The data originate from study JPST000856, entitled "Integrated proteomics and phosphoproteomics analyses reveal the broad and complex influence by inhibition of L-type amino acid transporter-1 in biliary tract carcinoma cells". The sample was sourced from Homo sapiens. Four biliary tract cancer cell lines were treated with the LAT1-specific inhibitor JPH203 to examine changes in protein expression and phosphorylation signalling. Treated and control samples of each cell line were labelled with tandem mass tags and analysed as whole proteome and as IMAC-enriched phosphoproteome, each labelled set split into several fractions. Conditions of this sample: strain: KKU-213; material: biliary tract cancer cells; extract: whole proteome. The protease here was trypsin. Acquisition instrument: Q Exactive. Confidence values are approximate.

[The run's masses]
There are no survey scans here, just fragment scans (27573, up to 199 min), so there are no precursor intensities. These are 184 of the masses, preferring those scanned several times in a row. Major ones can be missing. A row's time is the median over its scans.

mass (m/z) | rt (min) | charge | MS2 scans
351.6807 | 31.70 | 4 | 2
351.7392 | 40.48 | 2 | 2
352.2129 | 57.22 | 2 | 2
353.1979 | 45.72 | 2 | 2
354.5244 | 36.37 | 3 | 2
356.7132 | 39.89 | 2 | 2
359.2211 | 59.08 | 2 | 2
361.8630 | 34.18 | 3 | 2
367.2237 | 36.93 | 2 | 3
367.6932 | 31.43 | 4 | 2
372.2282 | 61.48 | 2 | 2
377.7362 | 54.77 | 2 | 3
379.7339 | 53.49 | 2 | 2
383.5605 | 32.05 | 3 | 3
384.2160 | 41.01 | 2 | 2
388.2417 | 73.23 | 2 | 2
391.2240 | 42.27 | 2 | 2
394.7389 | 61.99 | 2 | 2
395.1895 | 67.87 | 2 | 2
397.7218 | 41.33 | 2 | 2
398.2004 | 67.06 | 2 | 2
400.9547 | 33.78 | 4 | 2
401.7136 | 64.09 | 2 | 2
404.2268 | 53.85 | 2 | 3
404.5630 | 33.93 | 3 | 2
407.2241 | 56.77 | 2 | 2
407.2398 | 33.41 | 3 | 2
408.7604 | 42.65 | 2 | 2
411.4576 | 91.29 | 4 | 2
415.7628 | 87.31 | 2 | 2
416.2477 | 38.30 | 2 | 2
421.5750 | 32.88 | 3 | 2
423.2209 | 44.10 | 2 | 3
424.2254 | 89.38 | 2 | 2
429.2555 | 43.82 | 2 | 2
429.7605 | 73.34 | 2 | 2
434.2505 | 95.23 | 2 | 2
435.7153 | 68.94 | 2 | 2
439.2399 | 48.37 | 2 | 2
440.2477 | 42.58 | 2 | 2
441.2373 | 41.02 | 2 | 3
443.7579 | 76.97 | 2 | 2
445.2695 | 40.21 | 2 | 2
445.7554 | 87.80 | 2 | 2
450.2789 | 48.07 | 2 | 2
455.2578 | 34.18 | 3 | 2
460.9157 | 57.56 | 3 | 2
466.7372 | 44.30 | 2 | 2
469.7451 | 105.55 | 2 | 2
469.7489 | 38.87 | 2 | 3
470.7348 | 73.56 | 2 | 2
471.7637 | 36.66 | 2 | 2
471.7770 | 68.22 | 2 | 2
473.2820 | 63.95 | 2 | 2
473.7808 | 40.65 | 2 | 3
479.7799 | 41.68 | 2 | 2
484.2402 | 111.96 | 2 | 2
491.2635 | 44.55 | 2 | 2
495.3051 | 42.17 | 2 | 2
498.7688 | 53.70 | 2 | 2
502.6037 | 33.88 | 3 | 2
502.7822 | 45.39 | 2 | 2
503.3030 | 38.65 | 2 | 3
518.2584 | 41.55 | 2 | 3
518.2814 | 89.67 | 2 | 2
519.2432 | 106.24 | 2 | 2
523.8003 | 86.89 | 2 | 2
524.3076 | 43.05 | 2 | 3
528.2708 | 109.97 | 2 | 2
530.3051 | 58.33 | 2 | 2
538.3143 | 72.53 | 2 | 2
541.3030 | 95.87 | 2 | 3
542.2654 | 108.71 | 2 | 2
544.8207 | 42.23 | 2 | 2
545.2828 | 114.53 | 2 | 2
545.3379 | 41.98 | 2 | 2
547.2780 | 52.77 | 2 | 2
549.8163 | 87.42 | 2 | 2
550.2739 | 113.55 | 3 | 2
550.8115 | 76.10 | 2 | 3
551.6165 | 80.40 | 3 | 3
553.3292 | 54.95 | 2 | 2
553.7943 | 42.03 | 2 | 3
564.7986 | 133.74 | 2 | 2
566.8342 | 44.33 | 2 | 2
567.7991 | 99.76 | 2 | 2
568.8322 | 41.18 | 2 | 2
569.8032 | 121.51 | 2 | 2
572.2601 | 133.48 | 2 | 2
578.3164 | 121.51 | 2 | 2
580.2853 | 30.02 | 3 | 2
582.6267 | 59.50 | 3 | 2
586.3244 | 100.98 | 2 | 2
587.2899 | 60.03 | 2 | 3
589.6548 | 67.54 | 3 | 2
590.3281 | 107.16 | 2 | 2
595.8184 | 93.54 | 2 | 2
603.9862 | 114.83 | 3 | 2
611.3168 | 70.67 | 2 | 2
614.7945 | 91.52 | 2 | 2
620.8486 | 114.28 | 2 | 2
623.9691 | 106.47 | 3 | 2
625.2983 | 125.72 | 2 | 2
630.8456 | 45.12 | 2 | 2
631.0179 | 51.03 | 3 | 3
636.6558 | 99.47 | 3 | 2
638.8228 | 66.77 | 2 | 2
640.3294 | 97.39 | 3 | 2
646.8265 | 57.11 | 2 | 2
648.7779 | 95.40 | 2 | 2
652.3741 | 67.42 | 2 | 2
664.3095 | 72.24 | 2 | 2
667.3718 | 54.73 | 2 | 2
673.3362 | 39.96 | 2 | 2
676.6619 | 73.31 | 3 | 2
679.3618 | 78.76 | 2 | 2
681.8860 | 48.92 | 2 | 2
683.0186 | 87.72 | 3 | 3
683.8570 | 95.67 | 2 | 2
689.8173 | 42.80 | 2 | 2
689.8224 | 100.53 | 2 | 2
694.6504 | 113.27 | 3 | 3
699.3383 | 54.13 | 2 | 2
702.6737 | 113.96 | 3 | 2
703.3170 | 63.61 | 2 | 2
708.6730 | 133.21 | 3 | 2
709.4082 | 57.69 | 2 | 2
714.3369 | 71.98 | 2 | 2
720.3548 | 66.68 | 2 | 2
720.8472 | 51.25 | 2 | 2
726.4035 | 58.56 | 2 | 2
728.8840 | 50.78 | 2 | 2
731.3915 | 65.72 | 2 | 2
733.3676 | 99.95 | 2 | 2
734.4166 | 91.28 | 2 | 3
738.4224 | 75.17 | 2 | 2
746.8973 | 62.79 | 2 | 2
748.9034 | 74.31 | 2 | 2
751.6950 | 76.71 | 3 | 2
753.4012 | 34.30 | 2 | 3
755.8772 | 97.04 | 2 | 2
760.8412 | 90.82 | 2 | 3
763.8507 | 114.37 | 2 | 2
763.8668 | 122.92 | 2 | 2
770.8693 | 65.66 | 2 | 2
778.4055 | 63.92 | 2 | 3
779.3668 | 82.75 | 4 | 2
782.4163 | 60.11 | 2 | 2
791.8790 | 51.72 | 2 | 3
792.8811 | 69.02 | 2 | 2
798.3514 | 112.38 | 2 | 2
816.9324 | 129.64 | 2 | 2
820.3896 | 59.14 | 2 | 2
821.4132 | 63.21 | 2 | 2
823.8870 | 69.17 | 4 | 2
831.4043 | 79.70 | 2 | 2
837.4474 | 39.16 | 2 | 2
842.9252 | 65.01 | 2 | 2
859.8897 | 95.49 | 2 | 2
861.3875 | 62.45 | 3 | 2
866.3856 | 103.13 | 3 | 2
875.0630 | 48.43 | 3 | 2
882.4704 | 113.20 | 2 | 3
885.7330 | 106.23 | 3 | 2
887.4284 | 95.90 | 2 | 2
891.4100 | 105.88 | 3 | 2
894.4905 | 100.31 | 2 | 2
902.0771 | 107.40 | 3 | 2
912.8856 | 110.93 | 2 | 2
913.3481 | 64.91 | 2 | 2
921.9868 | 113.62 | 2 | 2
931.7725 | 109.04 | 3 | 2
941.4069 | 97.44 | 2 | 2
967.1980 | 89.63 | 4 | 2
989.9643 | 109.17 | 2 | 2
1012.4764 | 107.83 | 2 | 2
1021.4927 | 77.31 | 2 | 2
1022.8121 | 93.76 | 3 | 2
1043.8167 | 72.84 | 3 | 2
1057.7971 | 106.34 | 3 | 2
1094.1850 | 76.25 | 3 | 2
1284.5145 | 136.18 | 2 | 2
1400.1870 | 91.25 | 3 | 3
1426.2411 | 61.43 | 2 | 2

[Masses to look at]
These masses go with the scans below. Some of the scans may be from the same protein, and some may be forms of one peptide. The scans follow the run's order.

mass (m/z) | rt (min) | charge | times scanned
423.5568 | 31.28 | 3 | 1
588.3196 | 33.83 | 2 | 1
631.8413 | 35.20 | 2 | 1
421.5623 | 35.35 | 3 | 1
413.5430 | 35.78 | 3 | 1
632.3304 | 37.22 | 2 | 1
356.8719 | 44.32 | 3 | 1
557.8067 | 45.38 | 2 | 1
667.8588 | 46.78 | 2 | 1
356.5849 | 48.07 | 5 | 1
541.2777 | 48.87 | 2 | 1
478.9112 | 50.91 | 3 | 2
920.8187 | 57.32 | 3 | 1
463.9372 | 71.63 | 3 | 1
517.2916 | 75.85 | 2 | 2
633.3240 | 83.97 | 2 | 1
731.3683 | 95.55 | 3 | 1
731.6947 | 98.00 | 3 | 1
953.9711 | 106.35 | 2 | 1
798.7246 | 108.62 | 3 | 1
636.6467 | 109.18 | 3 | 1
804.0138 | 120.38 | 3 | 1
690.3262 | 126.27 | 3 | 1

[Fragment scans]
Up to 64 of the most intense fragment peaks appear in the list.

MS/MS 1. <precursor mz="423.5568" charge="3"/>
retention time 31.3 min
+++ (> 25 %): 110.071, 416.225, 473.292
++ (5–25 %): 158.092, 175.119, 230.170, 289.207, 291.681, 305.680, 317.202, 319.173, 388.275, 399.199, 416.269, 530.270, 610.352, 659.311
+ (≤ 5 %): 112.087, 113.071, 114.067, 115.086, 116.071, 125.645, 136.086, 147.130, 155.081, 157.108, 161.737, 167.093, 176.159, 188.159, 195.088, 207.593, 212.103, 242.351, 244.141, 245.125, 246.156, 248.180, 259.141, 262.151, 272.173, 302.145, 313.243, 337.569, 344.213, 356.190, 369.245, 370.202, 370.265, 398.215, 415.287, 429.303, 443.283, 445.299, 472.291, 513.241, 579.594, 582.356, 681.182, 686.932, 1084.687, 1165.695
Peptide call: (tmt)-SVGHENPGSR 99%
Source protein: Myeloid leukemia factor 1 (MLF1, P58340)
Matched peaks: H immonium = 110.071, R-NH3 immonium = 112.087, PG internal = 155.081, y1-H2O = 157.108, y1-NH3 = 158.092, GH-CO internal = 167.093, y1 = 175.119, GH internal = 195.088, NP internal = 212.103, cleaved tag = 230.170, y2-H2O = 244.141, y2-NH3 = 245.125, y2 = 262.151, a1 = 289.207, y3-NH3 = 302.145, b4^2 = 305.680, b1 = 317.202, y3 = 319.173, b5^2 = 370.202, a2 = 388.275, y4-H2O = 398.215, y4-NH3 = 399.199, y4 = 416.225, b2 = 416.269, a3 = 445.299, b3 = 473.292, y5-NH3 = 513.241, y5 = 530.270, a4 = 582.356, b4 = 610.352, y6 = 659.311

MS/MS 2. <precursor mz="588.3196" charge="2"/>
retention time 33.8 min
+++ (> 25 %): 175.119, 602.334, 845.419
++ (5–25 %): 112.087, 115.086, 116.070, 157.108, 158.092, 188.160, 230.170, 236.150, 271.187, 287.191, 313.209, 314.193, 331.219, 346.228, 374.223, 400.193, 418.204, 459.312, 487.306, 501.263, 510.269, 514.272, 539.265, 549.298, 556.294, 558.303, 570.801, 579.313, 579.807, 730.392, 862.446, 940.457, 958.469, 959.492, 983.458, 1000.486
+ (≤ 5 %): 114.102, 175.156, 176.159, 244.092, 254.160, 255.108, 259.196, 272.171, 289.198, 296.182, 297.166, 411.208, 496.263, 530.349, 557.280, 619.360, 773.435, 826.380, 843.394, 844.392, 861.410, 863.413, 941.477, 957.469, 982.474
Peptide call: (tmt)-GSLDQDRR 99%
Source protein: Glutathione synthetase (GSS, P48637)
Matched peaks: R-NH3 immonium = 112.087, y1-H2O = 157.108, y1-NH3 = 158.092, y1 = 175.119, cleaved tag = 230.170, DQ internal = 244.092, a1 = 259.196, b1 = 287.191, y2-H2O = 313.209, y2-NH3 = 314.193, y2 = 331.219, a2 = 346.228, b2 = 374.223, QDR internal = 400.193, a3 = 459.312, b3 = 487.306, b7^2 = 501.263, y4-H2O = 556.294, y4-NH3 = 557.280, precursor-H2O^2 = 579.313, precursor-NH3^2 = 579.807, b4 = 602.334, b5 = 730.392, b6 = 845.419

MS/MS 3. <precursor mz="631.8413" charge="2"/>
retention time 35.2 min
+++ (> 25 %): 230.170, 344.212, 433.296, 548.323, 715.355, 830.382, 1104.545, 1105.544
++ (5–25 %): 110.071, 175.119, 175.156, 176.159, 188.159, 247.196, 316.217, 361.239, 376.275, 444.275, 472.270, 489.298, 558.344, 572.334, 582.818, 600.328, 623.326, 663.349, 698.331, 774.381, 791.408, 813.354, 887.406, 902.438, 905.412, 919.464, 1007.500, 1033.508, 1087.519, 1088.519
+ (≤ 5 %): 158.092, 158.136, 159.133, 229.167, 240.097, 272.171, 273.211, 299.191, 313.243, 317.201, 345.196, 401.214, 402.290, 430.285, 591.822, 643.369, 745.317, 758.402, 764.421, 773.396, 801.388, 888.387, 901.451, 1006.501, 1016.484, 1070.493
Peptide call: (tmt)-NQQDDGK(tmt) 99%
Source protein: Heterogeneous nuclear ribonucleoprotein D-like (HNRNPDL, O14979)
Matched peaks: cleaved tag = 230.170, a1 = 316.217, b1 = 344.212, y1 = 376.275, y2 = 433.296, a2 = 444.275, b2 = 472.270, y3 = 548.323, a3 = 572.334, b3 = 600.328, precursor-NH3^2 = 623.326, y4 = 663.349, b4-NH3 = 698.331, b4 = 715.355, y5-H2O = 773.396, y5-NH3 = 774.381, y5 = 791.408, b5-NH3 = 813.354, b5 = 830.382, b6 = 887.406, y6-H2O = 901.451, y6-NH3 = 902.438, y6 = 919.464

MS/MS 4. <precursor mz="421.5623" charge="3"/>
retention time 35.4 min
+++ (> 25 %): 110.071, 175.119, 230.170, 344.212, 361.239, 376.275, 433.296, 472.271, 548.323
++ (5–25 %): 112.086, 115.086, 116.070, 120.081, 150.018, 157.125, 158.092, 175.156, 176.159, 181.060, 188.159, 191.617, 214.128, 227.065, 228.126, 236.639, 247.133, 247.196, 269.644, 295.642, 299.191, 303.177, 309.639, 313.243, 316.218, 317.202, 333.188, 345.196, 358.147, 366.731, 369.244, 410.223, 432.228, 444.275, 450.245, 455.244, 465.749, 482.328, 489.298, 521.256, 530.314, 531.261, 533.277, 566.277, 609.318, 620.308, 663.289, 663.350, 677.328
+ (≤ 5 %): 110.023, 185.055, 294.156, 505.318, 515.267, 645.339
The same neutral mass as scan 3, at another charge and at about the same time. Shared peaks include scan 3's b1, b2, y1, y2, y3 and y4.
Peptide call: (tmt)-NQQDDGK(tmt) 99%
Source protein: Heterogeneous nuclear ribonucleoprotein D-like (HNRNPDL, O14979)
Matched peaks: cleaved tag = 230.170, a1 = 316.218, b1 = 344.212, y1 = 376.275, y2 = 433.296, a2 = 444.275, b2-NH3 = 455.244, b2 = 472.271, y3-H2O = 530.314, y3 = 548.323, y4-H2O = 645.339, y4 = 663.350
Probable second peptide in the scan: (tmt)-SDTSGHFQR [z=3] - y1 = 175.119, y2 = 303.177, b2 = 432.228, y3 = 450.245, b3 = 533.277, b4 = 620.308, b5 = 677.328

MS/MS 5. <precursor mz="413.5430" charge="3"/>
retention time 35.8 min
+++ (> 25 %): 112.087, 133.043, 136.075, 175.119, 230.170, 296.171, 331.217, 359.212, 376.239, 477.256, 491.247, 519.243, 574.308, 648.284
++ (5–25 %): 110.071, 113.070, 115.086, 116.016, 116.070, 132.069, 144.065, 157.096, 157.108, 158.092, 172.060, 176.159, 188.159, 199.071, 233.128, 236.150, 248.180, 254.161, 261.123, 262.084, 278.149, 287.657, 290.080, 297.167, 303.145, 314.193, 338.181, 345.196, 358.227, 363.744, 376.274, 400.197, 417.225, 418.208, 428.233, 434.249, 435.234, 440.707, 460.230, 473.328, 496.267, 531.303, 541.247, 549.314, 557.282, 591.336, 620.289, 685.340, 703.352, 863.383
Peptide call: (tmt)-EC(cam)EPYRR 95%
Source protein: Cell cycle control protein 50A (TMEM30A, Q9NV96)
Matched peaks: R-NH3 immonium = 112.087, C(cam) immonium = 133.043, Y immonium = 136.075, y1-H2O = 157.108, y1-NH3 = 158.092, y1 = 175.119, cleaved tag = 230.170, PY-CO internal = 233.128, PY internal = 261.123, C(cam)E-CO internal = 262.084, y4-NH3^2 = 287.657, C(cam)E internal = 290.080, y4^2 = 296.171, y2-NH3 = 314.193, y2 = 331.217, b1 = 359.212, PYR internal = 417.225, y6^2 = 440.707, y3-NH3 = 477.256, a2 = 491.247, b2 = 519.243, y4-NH3 = 574.308, y4 = 591.336, a3 = 620.289, b3 = 648.284, y5-NH3 = 703.352, y6-NH3 = 863.383

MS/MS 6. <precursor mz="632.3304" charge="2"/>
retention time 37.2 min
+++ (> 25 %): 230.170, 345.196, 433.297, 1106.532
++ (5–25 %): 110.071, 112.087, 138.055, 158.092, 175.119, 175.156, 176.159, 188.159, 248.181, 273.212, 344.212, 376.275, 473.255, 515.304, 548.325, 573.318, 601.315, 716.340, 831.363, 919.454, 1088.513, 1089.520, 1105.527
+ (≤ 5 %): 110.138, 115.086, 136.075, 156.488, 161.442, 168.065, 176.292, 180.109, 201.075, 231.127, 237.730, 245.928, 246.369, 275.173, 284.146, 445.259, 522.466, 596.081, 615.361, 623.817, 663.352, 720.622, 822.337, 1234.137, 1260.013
Against scan 3, this peptide measures about 0.98 Da heavier. Shared peaks include that scan's y1, y2, y3 and y4. Shifted by that mass: scan 3's b1 to 345.196, b2 to 473.255, b3 to 601.315, b4 to 716.340, b5 to 831.363.
Peptide call: (tmt)-N(deam)QQDDGK(tmt) 98%
Source protein: Heterogeneous nuclear ribonucleoprotein D-like (HNRNPDL, O14979)
Matched peaks: cleaved tag = 230.170, b1 = 345.196, y1 = 376.275, y2 = 433.297, a2 = 445.259, b2 = 473.255, y3 = 548.325, a3 = 573.318, b3 = 601.315, precursor-NH3^2 = 623.817, y4 = 663.352, b4 = 716.340, b5 = 831.363

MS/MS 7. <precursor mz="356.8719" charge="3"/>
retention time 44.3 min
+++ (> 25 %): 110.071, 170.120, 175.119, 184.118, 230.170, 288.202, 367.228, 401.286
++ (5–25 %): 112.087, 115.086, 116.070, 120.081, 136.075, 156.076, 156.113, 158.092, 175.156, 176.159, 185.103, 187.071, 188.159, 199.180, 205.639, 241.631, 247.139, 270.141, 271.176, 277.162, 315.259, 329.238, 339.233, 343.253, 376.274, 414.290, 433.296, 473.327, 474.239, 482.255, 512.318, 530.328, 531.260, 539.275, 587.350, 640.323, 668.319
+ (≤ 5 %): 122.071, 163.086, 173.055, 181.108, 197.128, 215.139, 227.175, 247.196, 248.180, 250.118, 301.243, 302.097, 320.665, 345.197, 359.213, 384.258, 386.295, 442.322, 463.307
Peptide call: (tmt)-HDGELLR 99%
Source protein: Chromodomain-helicase-DNA-binding protein 8 (CHD8, Q9HCK8)
Matched peaks: H immonium = 110.071, R-NH3 immonium = 112.087, y1-NH3 = 158.092, DG internal = 173.055, y1 = 175.119, b1^2 = 184.118, GE internal = 187.071, LL-CO internal = 199.180, LL internal = 227.175, cleaved tag = 230.170, b2^2 = 241.631, b3^2 = 270.141, y2-NH3 = 271.176, y2 = 288.202, DGE internal = 302.097, a1 = 339.233, b1 = 367.228, y3-NH3 = 384.258, y3 = 401.286, b2 = 482.255, y4-H2O = 512.318, y4 = 530.328, b3 = 539.275, y5 = 587.350, a4 = 640.323, b4 = 668.319

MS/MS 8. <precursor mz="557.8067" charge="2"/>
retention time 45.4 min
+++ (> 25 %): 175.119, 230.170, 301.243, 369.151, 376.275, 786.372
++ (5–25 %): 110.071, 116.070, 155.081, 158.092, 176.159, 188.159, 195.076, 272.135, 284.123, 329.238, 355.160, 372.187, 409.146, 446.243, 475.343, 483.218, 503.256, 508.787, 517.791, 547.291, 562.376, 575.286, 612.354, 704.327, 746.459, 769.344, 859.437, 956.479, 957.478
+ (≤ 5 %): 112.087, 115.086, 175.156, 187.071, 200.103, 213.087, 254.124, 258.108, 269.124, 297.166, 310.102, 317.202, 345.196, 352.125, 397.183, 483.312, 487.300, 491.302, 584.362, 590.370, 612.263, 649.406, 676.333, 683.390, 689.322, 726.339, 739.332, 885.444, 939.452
Peptide call: (tmt)-VPGEAQER 99%
Source protein: Uncharacterized protein KIAA1671 (KIAA1671, Q9BY89)
Matched peaks: R-NH3 immonium = 112.087, y1-NH3 = 158.092, y1 = 175.119, cleaved tag = 230.170, GEA internal = 258.108, PGE internal = 284.123, a1 = 301.243, b1 = 329.238, PGEA internal = 355.160, PGEAQ internal = 483.218, b3 = 483.312, y4 = 503.256, a4 = 584.362, PGEAQE internal = 612.263, b4 = 612.354, b5 = 683.390, y6 = 689.322, y7-NH3 = 769.344, y7 = 786.372

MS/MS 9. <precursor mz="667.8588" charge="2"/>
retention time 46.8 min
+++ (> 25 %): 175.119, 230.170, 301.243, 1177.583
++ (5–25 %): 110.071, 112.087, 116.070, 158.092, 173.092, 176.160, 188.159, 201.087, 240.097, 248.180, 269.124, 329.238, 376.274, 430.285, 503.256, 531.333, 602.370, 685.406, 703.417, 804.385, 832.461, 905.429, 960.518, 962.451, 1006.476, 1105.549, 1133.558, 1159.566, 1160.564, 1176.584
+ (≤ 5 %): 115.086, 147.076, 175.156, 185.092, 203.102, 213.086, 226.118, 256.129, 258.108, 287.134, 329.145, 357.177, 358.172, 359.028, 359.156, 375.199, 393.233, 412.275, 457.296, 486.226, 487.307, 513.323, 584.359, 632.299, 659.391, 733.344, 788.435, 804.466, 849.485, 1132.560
Peptide call: (tmt)-VTTATEQAER 99%
Source protein: Protein numb homolog (NUMB, P49757)
Matched peaks: R-NH3 immonium = 112.087, y1-NH3 = 158.092, TA internal = 173.092, y1 = 175.119, TT-H2O internal = 185.092, AE internal = 201.087, TT internal = 203.102, cleaved tag = 230.170, EQ-H2O internal = 240.097, EQ internal = 258.108, y2-NH3 = 287.134, a1 = 301.243, EQA internal = 329.145, b1 = 329.238, y3-NH3 = 358.172, TEQ internal = 359.156, y3 = 375.199, b2-H2O = 412.275, b2 = 430.285, y4-NH3 = 486.226, y4 = 503.256, b3-H2O = 513.323, b3 = 531.333, b4-H2O = 584.359, b4 = 602.370, y5 = 632.299, b5-H2O = 685.406, b5 = 703.417, y6 = 733.344, y7 = 804.385, a6 = 804.466, b6 = 832.461, y8 = 905.429, b7 = 960.518, y9 = 1006.476

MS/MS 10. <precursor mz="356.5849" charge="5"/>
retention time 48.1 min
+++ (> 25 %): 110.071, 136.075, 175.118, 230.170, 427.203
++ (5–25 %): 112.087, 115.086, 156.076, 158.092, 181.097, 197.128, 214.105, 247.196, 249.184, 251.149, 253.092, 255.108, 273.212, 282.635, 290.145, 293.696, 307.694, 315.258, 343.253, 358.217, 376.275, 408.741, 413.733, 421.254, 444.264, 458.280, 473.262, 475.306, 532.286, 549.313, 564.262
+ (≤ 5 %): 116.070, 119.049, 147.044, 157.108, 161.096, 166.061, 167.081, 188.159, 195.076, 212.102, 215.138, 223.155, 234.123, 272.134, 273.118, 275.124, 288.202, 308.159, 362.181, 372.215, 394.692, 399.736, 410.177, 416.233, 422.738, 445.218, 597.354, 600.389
Peptide call: (tmt)-LDRETEELHHDR 99%
Source protein: Endothelial differentiation-related factor 1 (EDF1, O60869)
Matched peaks: H immonium = 110.071, R-NH3 immonium = 112.087, y1-H2O = 157.108, y1-NH3 = 158.092, y1 = 175.118, y3^2 = 214.105, LH-CO internal = 223.155, cleaved tag = 230.170, LH internal = 251.149, HD internal = 253.092, y2-H2O = 272.134, y2-NH3 = 273.118, HH internal = 275.124, y4^2 = 282.635, y2 = 290.145, b3^2 = 307.694, a1 = 315.258, b1 = 343.253, b4^2 = 372.215, y6-H2O^2 = 394.692, y3-NH3 = 410.177, b5-H2O^2 = 413.733, b5^2 = 422.738, y3 = 427.203, b2 = 458.280, y4 = 564.262, b3-NH3 = 597.354

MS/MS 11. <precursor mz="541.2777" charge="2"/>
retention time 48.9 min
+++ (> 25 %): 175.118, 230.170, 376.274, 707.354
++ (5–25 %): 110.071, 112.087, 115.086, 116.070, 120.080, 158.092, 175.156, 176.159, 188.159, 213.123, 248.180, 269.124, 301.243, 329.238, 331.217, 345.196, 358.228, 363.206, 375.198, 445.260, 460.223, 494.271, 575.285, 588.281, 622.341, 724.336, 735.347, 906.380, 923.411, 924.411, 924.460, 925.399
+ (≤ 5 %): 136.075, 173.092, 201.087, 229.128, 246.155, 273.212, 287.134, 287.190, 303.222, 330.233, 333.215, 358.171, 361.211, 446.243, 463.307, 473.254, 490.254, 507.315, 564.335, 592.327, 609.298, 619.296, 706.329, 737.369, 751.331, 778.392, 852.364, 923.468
Peptide call: (tmt)-QDDFTAR 99%
Source protein: Glutathione synthetase (GSS, P48637)
Matched peaks: R-NH3 immonium = 112.087, F immonium = 120.080, y1-NH3 = 158.092, y1 = 175.118, y2-NH3 = 229.128, cleaved tag = 230.170, y2 = 246.155, a1 = 330.233, b1 = 358.228, a2 = 445.260, b2 = 473.254, y4 = 494.271, b3 = 588.281, y5 = 609.298, a4 = 707.354, b4 = 735.347

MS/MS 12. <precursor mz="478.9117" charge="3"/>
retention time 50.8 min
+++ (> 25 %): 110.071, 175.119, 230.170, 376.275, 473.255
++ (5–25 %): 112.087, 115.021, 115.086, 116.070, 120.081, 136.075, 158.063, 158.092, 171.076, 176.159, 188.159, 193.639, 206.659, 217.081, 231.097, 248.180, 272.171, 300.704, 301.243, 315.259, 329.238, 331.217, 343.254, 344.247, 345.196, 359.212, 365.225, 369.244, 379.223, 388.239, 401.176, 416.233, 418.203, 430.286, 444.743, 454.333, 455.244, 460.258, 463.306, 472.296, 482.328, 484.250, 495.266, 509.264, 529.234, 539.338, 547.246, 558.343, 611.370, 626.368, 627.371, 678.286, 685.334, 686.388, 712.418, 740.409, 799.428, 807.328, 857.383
Peptide call: (tmt)-RIEEMENER 99%
Source protein: Structural maintenance of chromosomes protein 5 (SMC5, Q8IY18)
Matched peaks: R-NH3 immonium = 112.087, y1-NH3 = 158.092, y1 = 175.119, b1^2 = 193.639, cleaved tag = 230.170, b4^2 = 379.223, y3-NH3 = 401.176, y3 = 418.203, b5^2 = 444.743, b2-NH3 = 482.328, b6^2 = 509.264, y4-H2O = 529.234, y4 = 547.246, b3-NH3 = 611.370, y5 = 678.286, b4-NH3 = 740.409, y6 = 807.328

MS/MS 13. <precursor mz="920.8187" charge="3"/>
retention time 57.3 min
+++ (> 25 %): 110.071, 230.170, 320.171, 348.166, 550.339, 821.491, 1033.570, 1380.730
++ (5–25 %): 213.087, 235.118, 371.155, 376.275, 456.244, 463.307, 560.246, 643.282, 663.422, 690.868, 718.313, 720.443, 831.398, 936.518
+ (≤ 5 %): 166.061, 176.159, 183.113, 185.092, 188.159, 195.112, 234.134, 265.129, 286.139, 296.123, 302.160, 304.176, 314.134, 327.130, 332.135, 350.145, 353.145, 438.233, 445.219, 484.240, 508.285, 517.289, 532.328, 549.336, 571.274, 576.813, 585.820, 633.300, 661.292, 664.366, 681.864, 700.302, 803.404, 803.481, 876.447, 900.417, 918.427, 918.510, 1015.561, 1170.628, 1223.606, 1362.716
Peptide call: no peptide assigned

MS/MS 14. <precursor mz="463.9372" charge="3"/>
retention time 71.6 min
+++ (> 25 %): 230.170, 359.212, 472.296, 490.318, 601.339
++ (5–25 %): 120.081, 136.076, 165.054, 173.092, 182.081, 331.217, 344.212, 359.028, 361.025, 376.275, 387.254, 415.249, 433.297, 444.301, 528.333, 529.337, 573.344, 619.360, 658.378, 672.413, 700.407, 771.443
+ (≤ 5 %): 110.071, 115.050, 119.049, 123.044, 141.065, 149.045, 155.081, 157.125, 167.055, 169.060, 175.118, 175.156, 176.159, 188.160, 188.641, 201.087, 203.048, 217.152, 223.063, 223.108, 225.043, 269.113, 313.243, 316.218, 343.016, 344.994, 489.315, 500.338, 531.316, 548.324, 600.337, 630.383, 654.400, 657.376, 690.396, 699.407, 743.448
Peptide call: (tmt)-ELEVAEGGK(tmt) 99%
Source protein: Hsp90 co-chaperone Cdc37 (CDC37, Q16543)
Matched peaks: GG internal = 115.050, AE-CO internal = 173.092, y1^2 = 188.641, AE internal = 201.087, y2^2 = 217.152, cleaved tag = 230.170, a1 = 331.217, b1 = 359.212, y1 = 376.275, y2 = 433.297, a2 = 444.301, b2 = 472.296, y3 = 490.318, a3 = 573.344, b3 = 601.339, y4 = 619.360, a4 = 672.413, y5 = 690.396, b4 = 700.407, a5 = 743.448, b5 = 771.443

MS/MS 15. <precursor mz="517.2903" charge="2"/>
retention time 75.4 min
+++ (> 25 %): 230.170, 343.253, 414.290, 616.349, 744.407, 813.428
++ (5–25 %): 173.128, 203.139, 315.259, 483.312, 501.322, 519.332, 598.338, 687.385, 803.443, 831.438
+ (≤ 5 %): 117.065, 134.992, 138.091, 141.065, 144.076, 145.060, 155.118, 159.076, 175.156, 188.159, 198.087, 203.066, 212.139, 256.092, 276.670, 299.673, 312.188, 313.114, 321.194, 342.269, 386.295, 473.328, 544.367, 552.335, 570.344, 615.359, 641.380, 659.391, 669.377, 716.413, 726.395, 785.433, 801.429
Peptide call: (tmt)-IASN(deam)AGSIA 99%
Source protein: Large ribosomal subunit protein uL14 (RPL23, P62829)
Matched peaks: GS-CO internal = 117.065, AS-H2O internal = 141.065, GS internal = 145.060, AS internal = 159.076, SN(deam) internal = 203.066, y2 = 203.139, cleaved tag = 230.170, a1 = 315.259, b1 = 343.253, a2 = 386.295, b2 = 414.290, a3 = 473.328, b3-H2O = 483.312, b3 = 501.322, b4-H2O = 598.338, b4 = 616.349, a5 = 659.391, b5-H2O = 669.377, b5 = 687.385, a6 = 716.413, b6-H2O = 726.395, b6 = 744.407, a7 = 803.443, b7-H2O = 813.428, b7 = 831.438

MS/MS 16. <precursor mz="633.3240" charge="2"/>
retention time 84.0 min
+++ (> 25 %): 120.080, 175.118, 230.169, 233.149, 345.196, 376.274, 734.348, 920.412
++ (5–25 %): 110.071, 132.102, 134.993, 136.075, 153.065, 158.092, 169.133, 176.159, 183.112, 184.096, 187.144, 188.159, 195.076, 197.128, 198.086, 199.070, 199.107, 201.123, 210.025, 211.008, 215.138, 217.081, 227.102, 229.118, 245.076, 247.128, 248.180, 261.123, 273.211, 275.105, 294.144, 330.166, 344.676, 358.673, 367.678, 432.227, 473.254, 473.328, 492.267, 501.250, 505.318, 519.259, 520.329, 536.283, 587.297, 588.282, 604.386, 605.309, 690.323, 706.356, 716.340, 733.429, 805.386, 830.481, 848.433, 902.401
Peptide call: (tmt)-N(deam)SSNTADITI 99%
Source protein: Cell cycle control protein 50A (TMEM30A, Q9NV96)
Matched peaks: y1 = 132.102, y2-H2O = 215.138, cleaved tag = 230.169, y2 = 233.149, DIT internal = 330.166, b1 = 345.196, b2 = 432.227, b3-H2O = 501.250, b3 = 519.259, a5 = 706.356, b5-H2O = 716.340, b5 = 734.348, b6 = 805.386, b7-H2O = 902.401, b7 = 920.412

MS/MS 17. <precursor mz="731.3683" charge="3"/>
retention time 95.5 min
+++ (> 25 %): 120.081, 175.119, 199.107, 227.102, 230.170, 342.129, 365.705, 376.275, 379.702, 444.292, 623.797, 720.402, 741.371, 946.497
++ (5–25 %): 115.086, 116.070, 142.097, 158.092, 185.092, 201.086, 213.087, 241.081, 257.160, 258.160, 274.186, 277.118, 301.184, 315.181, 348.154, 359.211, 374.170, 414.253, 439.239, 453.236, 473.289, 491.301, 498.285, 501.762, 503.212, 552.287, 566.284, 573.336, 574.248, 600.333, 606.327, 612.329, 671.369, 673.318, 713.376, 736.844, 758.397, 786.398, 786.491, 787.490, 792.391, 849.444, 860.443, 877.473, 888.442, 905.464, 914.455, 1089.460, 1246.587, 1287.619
Peptide call: (tmt)-ERNEFPEDPEFEAVVR 99%
Source protein: Phosphatidylinositol 4-kinase type 2-alpha (PI4K2A, Q9BTU6)
Matched peaks: F immonium = 120.081, y1-NH3 = 158.092, y1 = 175.119, DP-CO internal = 185.092, PE-CO internal = 199.107, EA internal = 201.086, DP internal = 213.087, PE internal = 227.102, cleaved tag = 230.170, y2-NH3 = 257.160, b2^2 = 258.160, y2 = 274.186, EF internal = 277.118, b3^2 = 315.181, PED internal = 342.129, FEA internal = 348.154, b1 = 359.211, EFP internal = 374.170, b4^2 = 379.702, y4 = 444.292, b5^2 = 453.236, b2-NH3 = 498.285, b6^2 = 501.762, EFPE internal = 503.212, b7^2 = 566.284, y5 = 573.336, PEFEA internal = 574.248, b3-NH3 = 612.329, b8^2 = 623.797, PEFEAV internal = 673.318, y6 = 720.402, b10^2 = 736.844, b4-NH3 = 741.371, b4 = 758.397, y7 = 849.444, a5 = 877.473, b5-NH3 = 888.442, b5 = 905.464, y8 = 946.497, b8 = 1246.587, y11 = 1287.619

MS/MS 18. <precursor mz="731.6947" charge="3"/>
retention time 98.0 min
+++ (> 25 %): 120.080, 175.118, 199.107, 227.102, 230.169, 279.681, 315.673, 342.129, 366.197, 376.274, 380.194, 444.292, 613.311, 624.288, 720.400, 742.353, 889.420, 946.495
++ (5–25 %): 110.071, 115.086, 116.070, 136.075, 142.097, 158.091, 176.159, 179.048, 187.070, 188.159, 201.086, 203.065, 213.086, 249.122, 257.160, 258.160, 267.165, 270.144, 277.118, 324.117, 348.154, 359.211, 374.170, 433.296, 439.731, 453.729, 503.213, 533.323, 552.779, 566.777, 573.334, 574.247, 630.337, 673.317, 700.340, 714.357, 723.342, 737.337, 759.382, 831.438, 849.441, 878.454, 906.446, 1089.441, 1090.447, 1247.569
Against scan 17, this peptide measures about 0.98 Da heavier. The peaks in common include that scan's b1, b2^2, y1, y4, y5, y6, y7 and y8. Shifted by that mass, divided by the ion's charge: scan 17's b3^2 to 315.673, b4 to 759.382, b4^2 to 380.194, b5 to 906.446, b5^2 to 453.729.
Peptide call: (tmt)-ERN(deam)EFPEDPEFEAVVR 99%
Source protein: Phosphatidylinositol 4-kinase type 2-alpha (PI4K2A, Q9BTU6)
Matched peaks: F immonium = 120.080, y1-NH3 = 158.091, y1 = 175.118, PE-CO internal = 199.107, EA internal = 201.086, DP internal = 213.086, PE internal = 227.102, cleaved tag = 230.169, EF-CO internal = 249.122, y2-NH3 = 257.160, b2^2 = 258.160, EF internal = 277.118, b3^2 = 315.673, PED-H2O internal = 324.117, PED internal = 342.129, FEA internal = 348.154, b1 = 359.211, EFP internal = 374.170, b4^2 = 380.194, y4 = 444.292, b5^2 = 453.729, EFPE internal = 503.213, b7^2 = 566.777, y5 = 573.334, PEFEA internal = 574.247, b3-NH3 = 613.311, b8^2 = 624.288, b3 = 630.337, PEFEAV internal = 673.317, y6 = 720.400, b10^2 = 737.337, b4-NH3 = 742.353, b4 = 759.382, y7-H2O = 831.438, y7 = 849.441, a5 = 878.454, b5-NH3 = 889.420, b5 = 906.446, y8 = 946.495, b8 = 1247.569

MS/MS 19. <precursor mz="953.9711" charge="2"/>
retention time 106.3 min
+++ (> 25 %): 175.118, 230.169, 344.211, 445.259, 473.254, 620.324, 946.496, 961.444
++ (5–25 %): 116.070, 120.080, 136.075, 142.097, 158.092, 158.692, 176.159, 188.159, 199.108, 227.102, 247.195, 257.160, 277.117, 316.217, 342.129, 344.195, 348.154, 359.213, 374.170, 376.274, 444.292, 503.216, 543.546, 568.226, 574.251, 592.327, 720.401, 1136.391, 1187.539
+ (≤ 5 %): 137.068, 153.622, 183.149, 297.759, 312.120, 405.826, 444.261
Compared with scan 17, the neutral mass is about 285.16 Da lighter. The peaks in common include that scan's y1, y4, y6 and y8. Moved by the same mass: scan 17's b4 to 473.254 (b2 here), b5 to 620.324 (b3 here), b8 to 961.444 (b6 here).
Peptide call: (tmt)-NEFPEDPEFEAVVR 99%
Source protein: Phosphatidylinositol 4-kinase type 2-alpha (PI4K2A, Q9BTU6)
Matched peaks: F immonium = 120.080, y1-NH3 = 158.092, y1 = 175.118, PE-CO internal = 199.108, PE internal = 227.102, cleaved tag = 230.169, y2-NH3 = 257.160, EF internal = 277.117, a1 = 316.217, PED internal = 342.129, b1 = 344.211, FEA internal = 348.154, EFP internal = 374.170, y4 = 444.292, a2 = 445.259, b2 = 473.254, EFPE internal = 503.216, PEDPE internal = 568.226, PEFEA internal = 574.251, a3 = 592.327, b3 = 620.324, y6 = 720.401, y8 = 946.496, b6 = 961.444, b8 = 1187.539

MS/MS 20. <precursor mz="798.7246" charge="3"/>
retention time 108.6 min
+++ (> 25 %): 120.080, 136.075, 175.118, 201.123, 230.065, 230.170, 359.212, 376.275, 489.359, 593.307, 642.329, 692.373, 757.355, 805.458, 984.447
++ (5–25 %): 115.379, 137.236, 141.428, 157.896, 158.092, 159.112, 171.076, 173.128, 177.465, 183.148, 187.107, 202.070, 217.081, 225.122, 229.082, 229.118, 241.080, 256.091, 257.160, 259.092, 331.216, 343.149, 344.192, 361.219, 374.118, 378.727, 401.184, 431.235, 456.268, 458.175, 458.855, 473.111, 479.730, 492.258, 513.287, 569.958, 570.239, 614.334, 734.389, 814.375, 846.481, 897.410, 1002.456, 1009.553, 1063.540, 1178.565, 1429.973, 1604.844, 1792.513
Peptide call: (tmt)-EPGEN(deam)GTSLTDEELVTMSVR 99%
Source protein: Transcription factor MafG (MAFG, O15525)
Matched peaks: y1-NH3 = 158.092, SV-CO internal = 159.112, SL-CO internal = 173.128, y1 = 175.118, SV internal = 187.107, SL internal = 201.123, TD internal = 217.081, cleaved tag = 230.170, EE-H2O internal = 241.080, y2-NH3 = 257.160, EE internal = 259.092, a1 = 331.216, y3-NH3 = 344.192, b1 = 359.212, y3 = 361.219, DEE internal = 374.118, b2 = 456.268, y4 = 492.258, b3 = 513.287, y5 = 593.307, a4 = 614.334, b4 = 642.329, y6 = 692.373, b5 = 757.355, y7 = 805.458, b6 = 814.375, b7-H2O = 897.410, b8-H2O = 984.447, b8 = 1002.456, y9 = 1063.540, y10 = 1178.565

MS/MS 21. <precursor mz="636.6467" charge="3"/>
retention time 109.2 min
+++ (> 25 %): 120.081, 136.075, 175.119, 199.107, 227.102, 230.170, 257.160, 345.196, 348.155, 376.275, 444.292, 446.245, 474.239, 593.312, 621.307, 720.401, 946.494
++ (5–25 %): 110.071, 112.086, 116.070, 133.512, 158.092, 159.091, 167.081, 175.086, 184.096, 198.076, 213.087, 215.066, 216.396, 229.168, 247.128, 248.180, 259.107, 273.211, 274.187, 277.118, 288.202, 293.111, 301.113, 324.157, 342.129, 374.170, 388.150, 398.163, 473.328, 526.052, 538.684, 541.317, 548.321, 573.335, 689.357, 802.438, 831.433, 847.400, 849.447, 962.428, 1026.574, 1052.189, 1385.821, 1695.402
Against scan 19, the neutral mass is about 0.99 Da heavier. Recurring here: scan 19's y1, y4, y6 and y8. Shifted by that mass: that scan's b1 to 345.196, b2 to 474.239, b3 to 621.307, b6 to 962.428.
Peptide call: (tmt)-N(deam)EFPEDPEFEAVVR 99%
Source protein: Phosphatidylinositol 4-kinase type 2-alpha (PI4K2A, Q9BTU6)
Matched peaks: R-NH3 immonium = 112.086, F immonium = 120.081, y1-NH3 = 158.092, y1 = 175.119, PE-CO internal = 199.107, DP internal = 213.087, PE internal = 227.102, cleaved tag = 230.170, y2-NH3 = 257.160, EF-H2O internal = 259.107, y2 = 274.187, EF internal = 277.118, PED internal = 342.129, b1 = 345.196, FEA internal = 348.155, EFP internal = 374.170, y4 = 444.292, a2 = 446.245, b2 = 474.239, y5 = 573.335, a3 = 593.312, b3 = 621.307, y6 = 720.401, y7-H2O = 831.433, b5 = 847.400, y7 = 849.447, y8 = 946.494, b6 = 962.428

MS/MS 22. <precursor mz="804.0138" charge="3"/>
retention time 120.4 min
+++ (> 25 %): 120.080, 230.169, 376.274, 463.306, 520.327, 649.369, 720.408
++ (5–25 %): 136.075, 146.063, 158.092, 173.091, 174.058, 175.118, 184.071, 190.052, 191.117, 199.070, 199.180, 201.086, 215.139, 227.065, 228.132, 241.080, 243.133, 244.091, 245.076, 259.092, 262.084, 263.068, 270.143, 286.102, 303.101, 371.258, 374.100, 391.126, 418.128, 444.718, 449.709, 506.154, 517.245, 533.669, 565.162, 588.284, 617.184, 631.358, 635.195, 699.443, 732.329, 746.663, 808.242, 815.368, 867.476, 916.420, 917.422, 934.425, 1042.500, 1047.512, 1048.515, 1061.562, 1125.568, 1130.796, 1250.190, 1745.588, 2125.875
Peptide call: (ac)-MEDM(ox)NEYSNIEEFAEGSK(tmt) 99%
Source protein: Heterogeneous nuclear ribonucleoprotein D-like (HNRNPDL, O14979)
Matched peaks: F immonium = 120.080, Y immonium = 136.075, a1 = 146.063, AE-CO internal = 173.091, b1 = 174.058, AE internal = 201.086, IE-CO internal = 215.139, ED-H2O internal = 227.065, NI internal = 228.132, cleaved tag = 230.169, EE-H2O internal = 241.080, IE internal = 243.133, NE internal = 244.091, ED internal = 245.076, EE internal = 259.092, M(ox)N internal = 262.084, DM(ox) internal = 263.068, b2 = 303.101, y1 = 376.274, M(ox)NE internal = 391.126, b3 = 418.128, y2 = 463.306, EDM(ox)N internal = 506.154, y3 = 520.327, b4 = 565.162, y4-H2O = 631.358, y4 = 649.369, y5 = 720.408, b6 = 808.242, y6 = 867.476, y8 = 1125.568

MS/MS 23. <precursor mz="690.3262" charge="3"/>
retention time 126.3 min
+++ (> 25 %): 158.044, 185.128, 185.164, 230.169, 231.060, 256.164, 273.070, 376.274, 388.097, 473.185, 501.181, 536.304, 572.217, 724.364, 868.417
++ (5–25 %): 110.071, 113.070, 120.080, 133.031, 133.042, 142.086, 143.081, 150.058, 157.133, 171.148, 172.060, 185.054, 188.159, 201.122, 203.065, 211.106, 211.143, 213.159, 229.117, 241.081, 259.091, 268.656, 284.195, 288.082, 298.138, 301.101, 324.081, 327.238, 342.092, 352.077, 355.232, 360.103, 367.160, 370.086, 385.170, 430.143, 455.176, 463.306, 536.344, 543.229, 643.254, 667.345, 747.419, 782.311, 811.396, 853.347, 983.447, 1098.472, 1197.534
Peptide call: no confident match

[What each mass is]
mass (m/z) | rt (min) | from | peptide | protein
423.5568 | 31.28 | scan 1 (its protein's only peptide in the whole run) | (tmt)-SVGHENPGSR | MLF1 (rests on one peptide)
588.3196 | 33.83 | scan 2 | (tmt)-GSLDQDRR | GSS
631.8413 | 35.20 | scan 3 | (tmt)-NQQDDGK(tmt) | HNRNPDL
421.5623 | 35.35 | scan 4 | (tmt)-NQQDDGK(tmt) | HNRNPDL
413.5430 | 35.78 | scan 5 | (tmt)-EC(cam)EPYRR | TMEM30A
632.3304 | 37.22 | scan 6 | (tmt)-N(deam)QQDDGK(tmt) | HNRNPDL
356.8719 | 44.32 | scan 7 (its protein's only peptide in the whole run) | (tmt)-HDGELLR | CHD8 (rests on one peptide)
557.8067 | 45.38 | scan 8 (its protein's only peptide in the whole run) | (tmt)-VPGEAQER | KIAA1671 (rests on one peptide)
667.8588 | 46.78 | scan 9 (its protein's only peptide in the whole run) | (tmt)-VTTATEQAER | NUMB (rests on one peptide)
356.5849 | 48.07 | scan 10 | (tmt)-LDRETEELHHDR | EDF1
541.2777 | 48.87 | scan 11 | (tmt)-QDDFTAR | GSS
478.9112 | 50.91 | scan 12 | (tmt)-RIEEMENER | SMC5
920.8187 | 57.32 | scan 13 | not assigned | -
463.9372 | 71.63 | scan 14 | (tmt)-ELEVAEGGK(tmt) | CDC37
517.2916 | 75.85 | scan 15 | (tmt)-IASN(deam)AGSIA | RPL23
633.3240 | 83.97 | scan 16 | (tmt)-N(deam)SSNTADITI | TMEM30A
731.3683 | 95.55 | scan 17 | (tmt)-ERNEFPEDPEFEAVVR | PI4K2A
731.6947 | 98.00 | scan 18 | (tmt)-ERN(deam)EFPEDPEFEAVVR | PI4K2A
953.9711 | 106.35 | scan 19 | (tmt)-NEFPEDPEFEAVVR | PI4K2A
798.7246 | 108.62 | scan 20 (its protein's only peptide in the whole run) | (tmt)-EPGEN(deam)GTSLTDEELVTMSVR | MAFG (rests on one peptide)
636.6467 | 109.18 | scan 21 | (tmt)-N(deam)EFPEDPEFEAVVR | PI4K2A
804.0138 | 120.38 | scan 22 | (ac)-MEDM(ox)NEYSNIEEFAEGSK(tmt) | HNRNPDL
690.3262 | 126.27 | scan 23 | not assigned | -

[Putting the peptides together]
- Scans 2 and 11: 2 peptides of Glutathione synthetase (GSS, P48637). These scans cover residues 96-102 and 246-253 of its 474 residues.
- Scans 3, 4, 6 and 22: 2 peptides of Heterogeneous nuclear ribonucleoprotein D-like (HNRNPDL, O14979). These scans cover residues 120-137 and 143-149 of its 420 residues.
- Scans 5 and 16: 2 peptides of Cell cycle control protein 50A (TMEM30A, Q9NV96). These scans cover residues 156-162 and 352-361 of its 361 residues.
- Scans 17, 18, 19 and 21: 2 peptides of Phosphatidylinositol 4-kinase type 2-alpha (PI4K2A, Q9BTU6). These scans cover residues 100-115 of its 479 residues.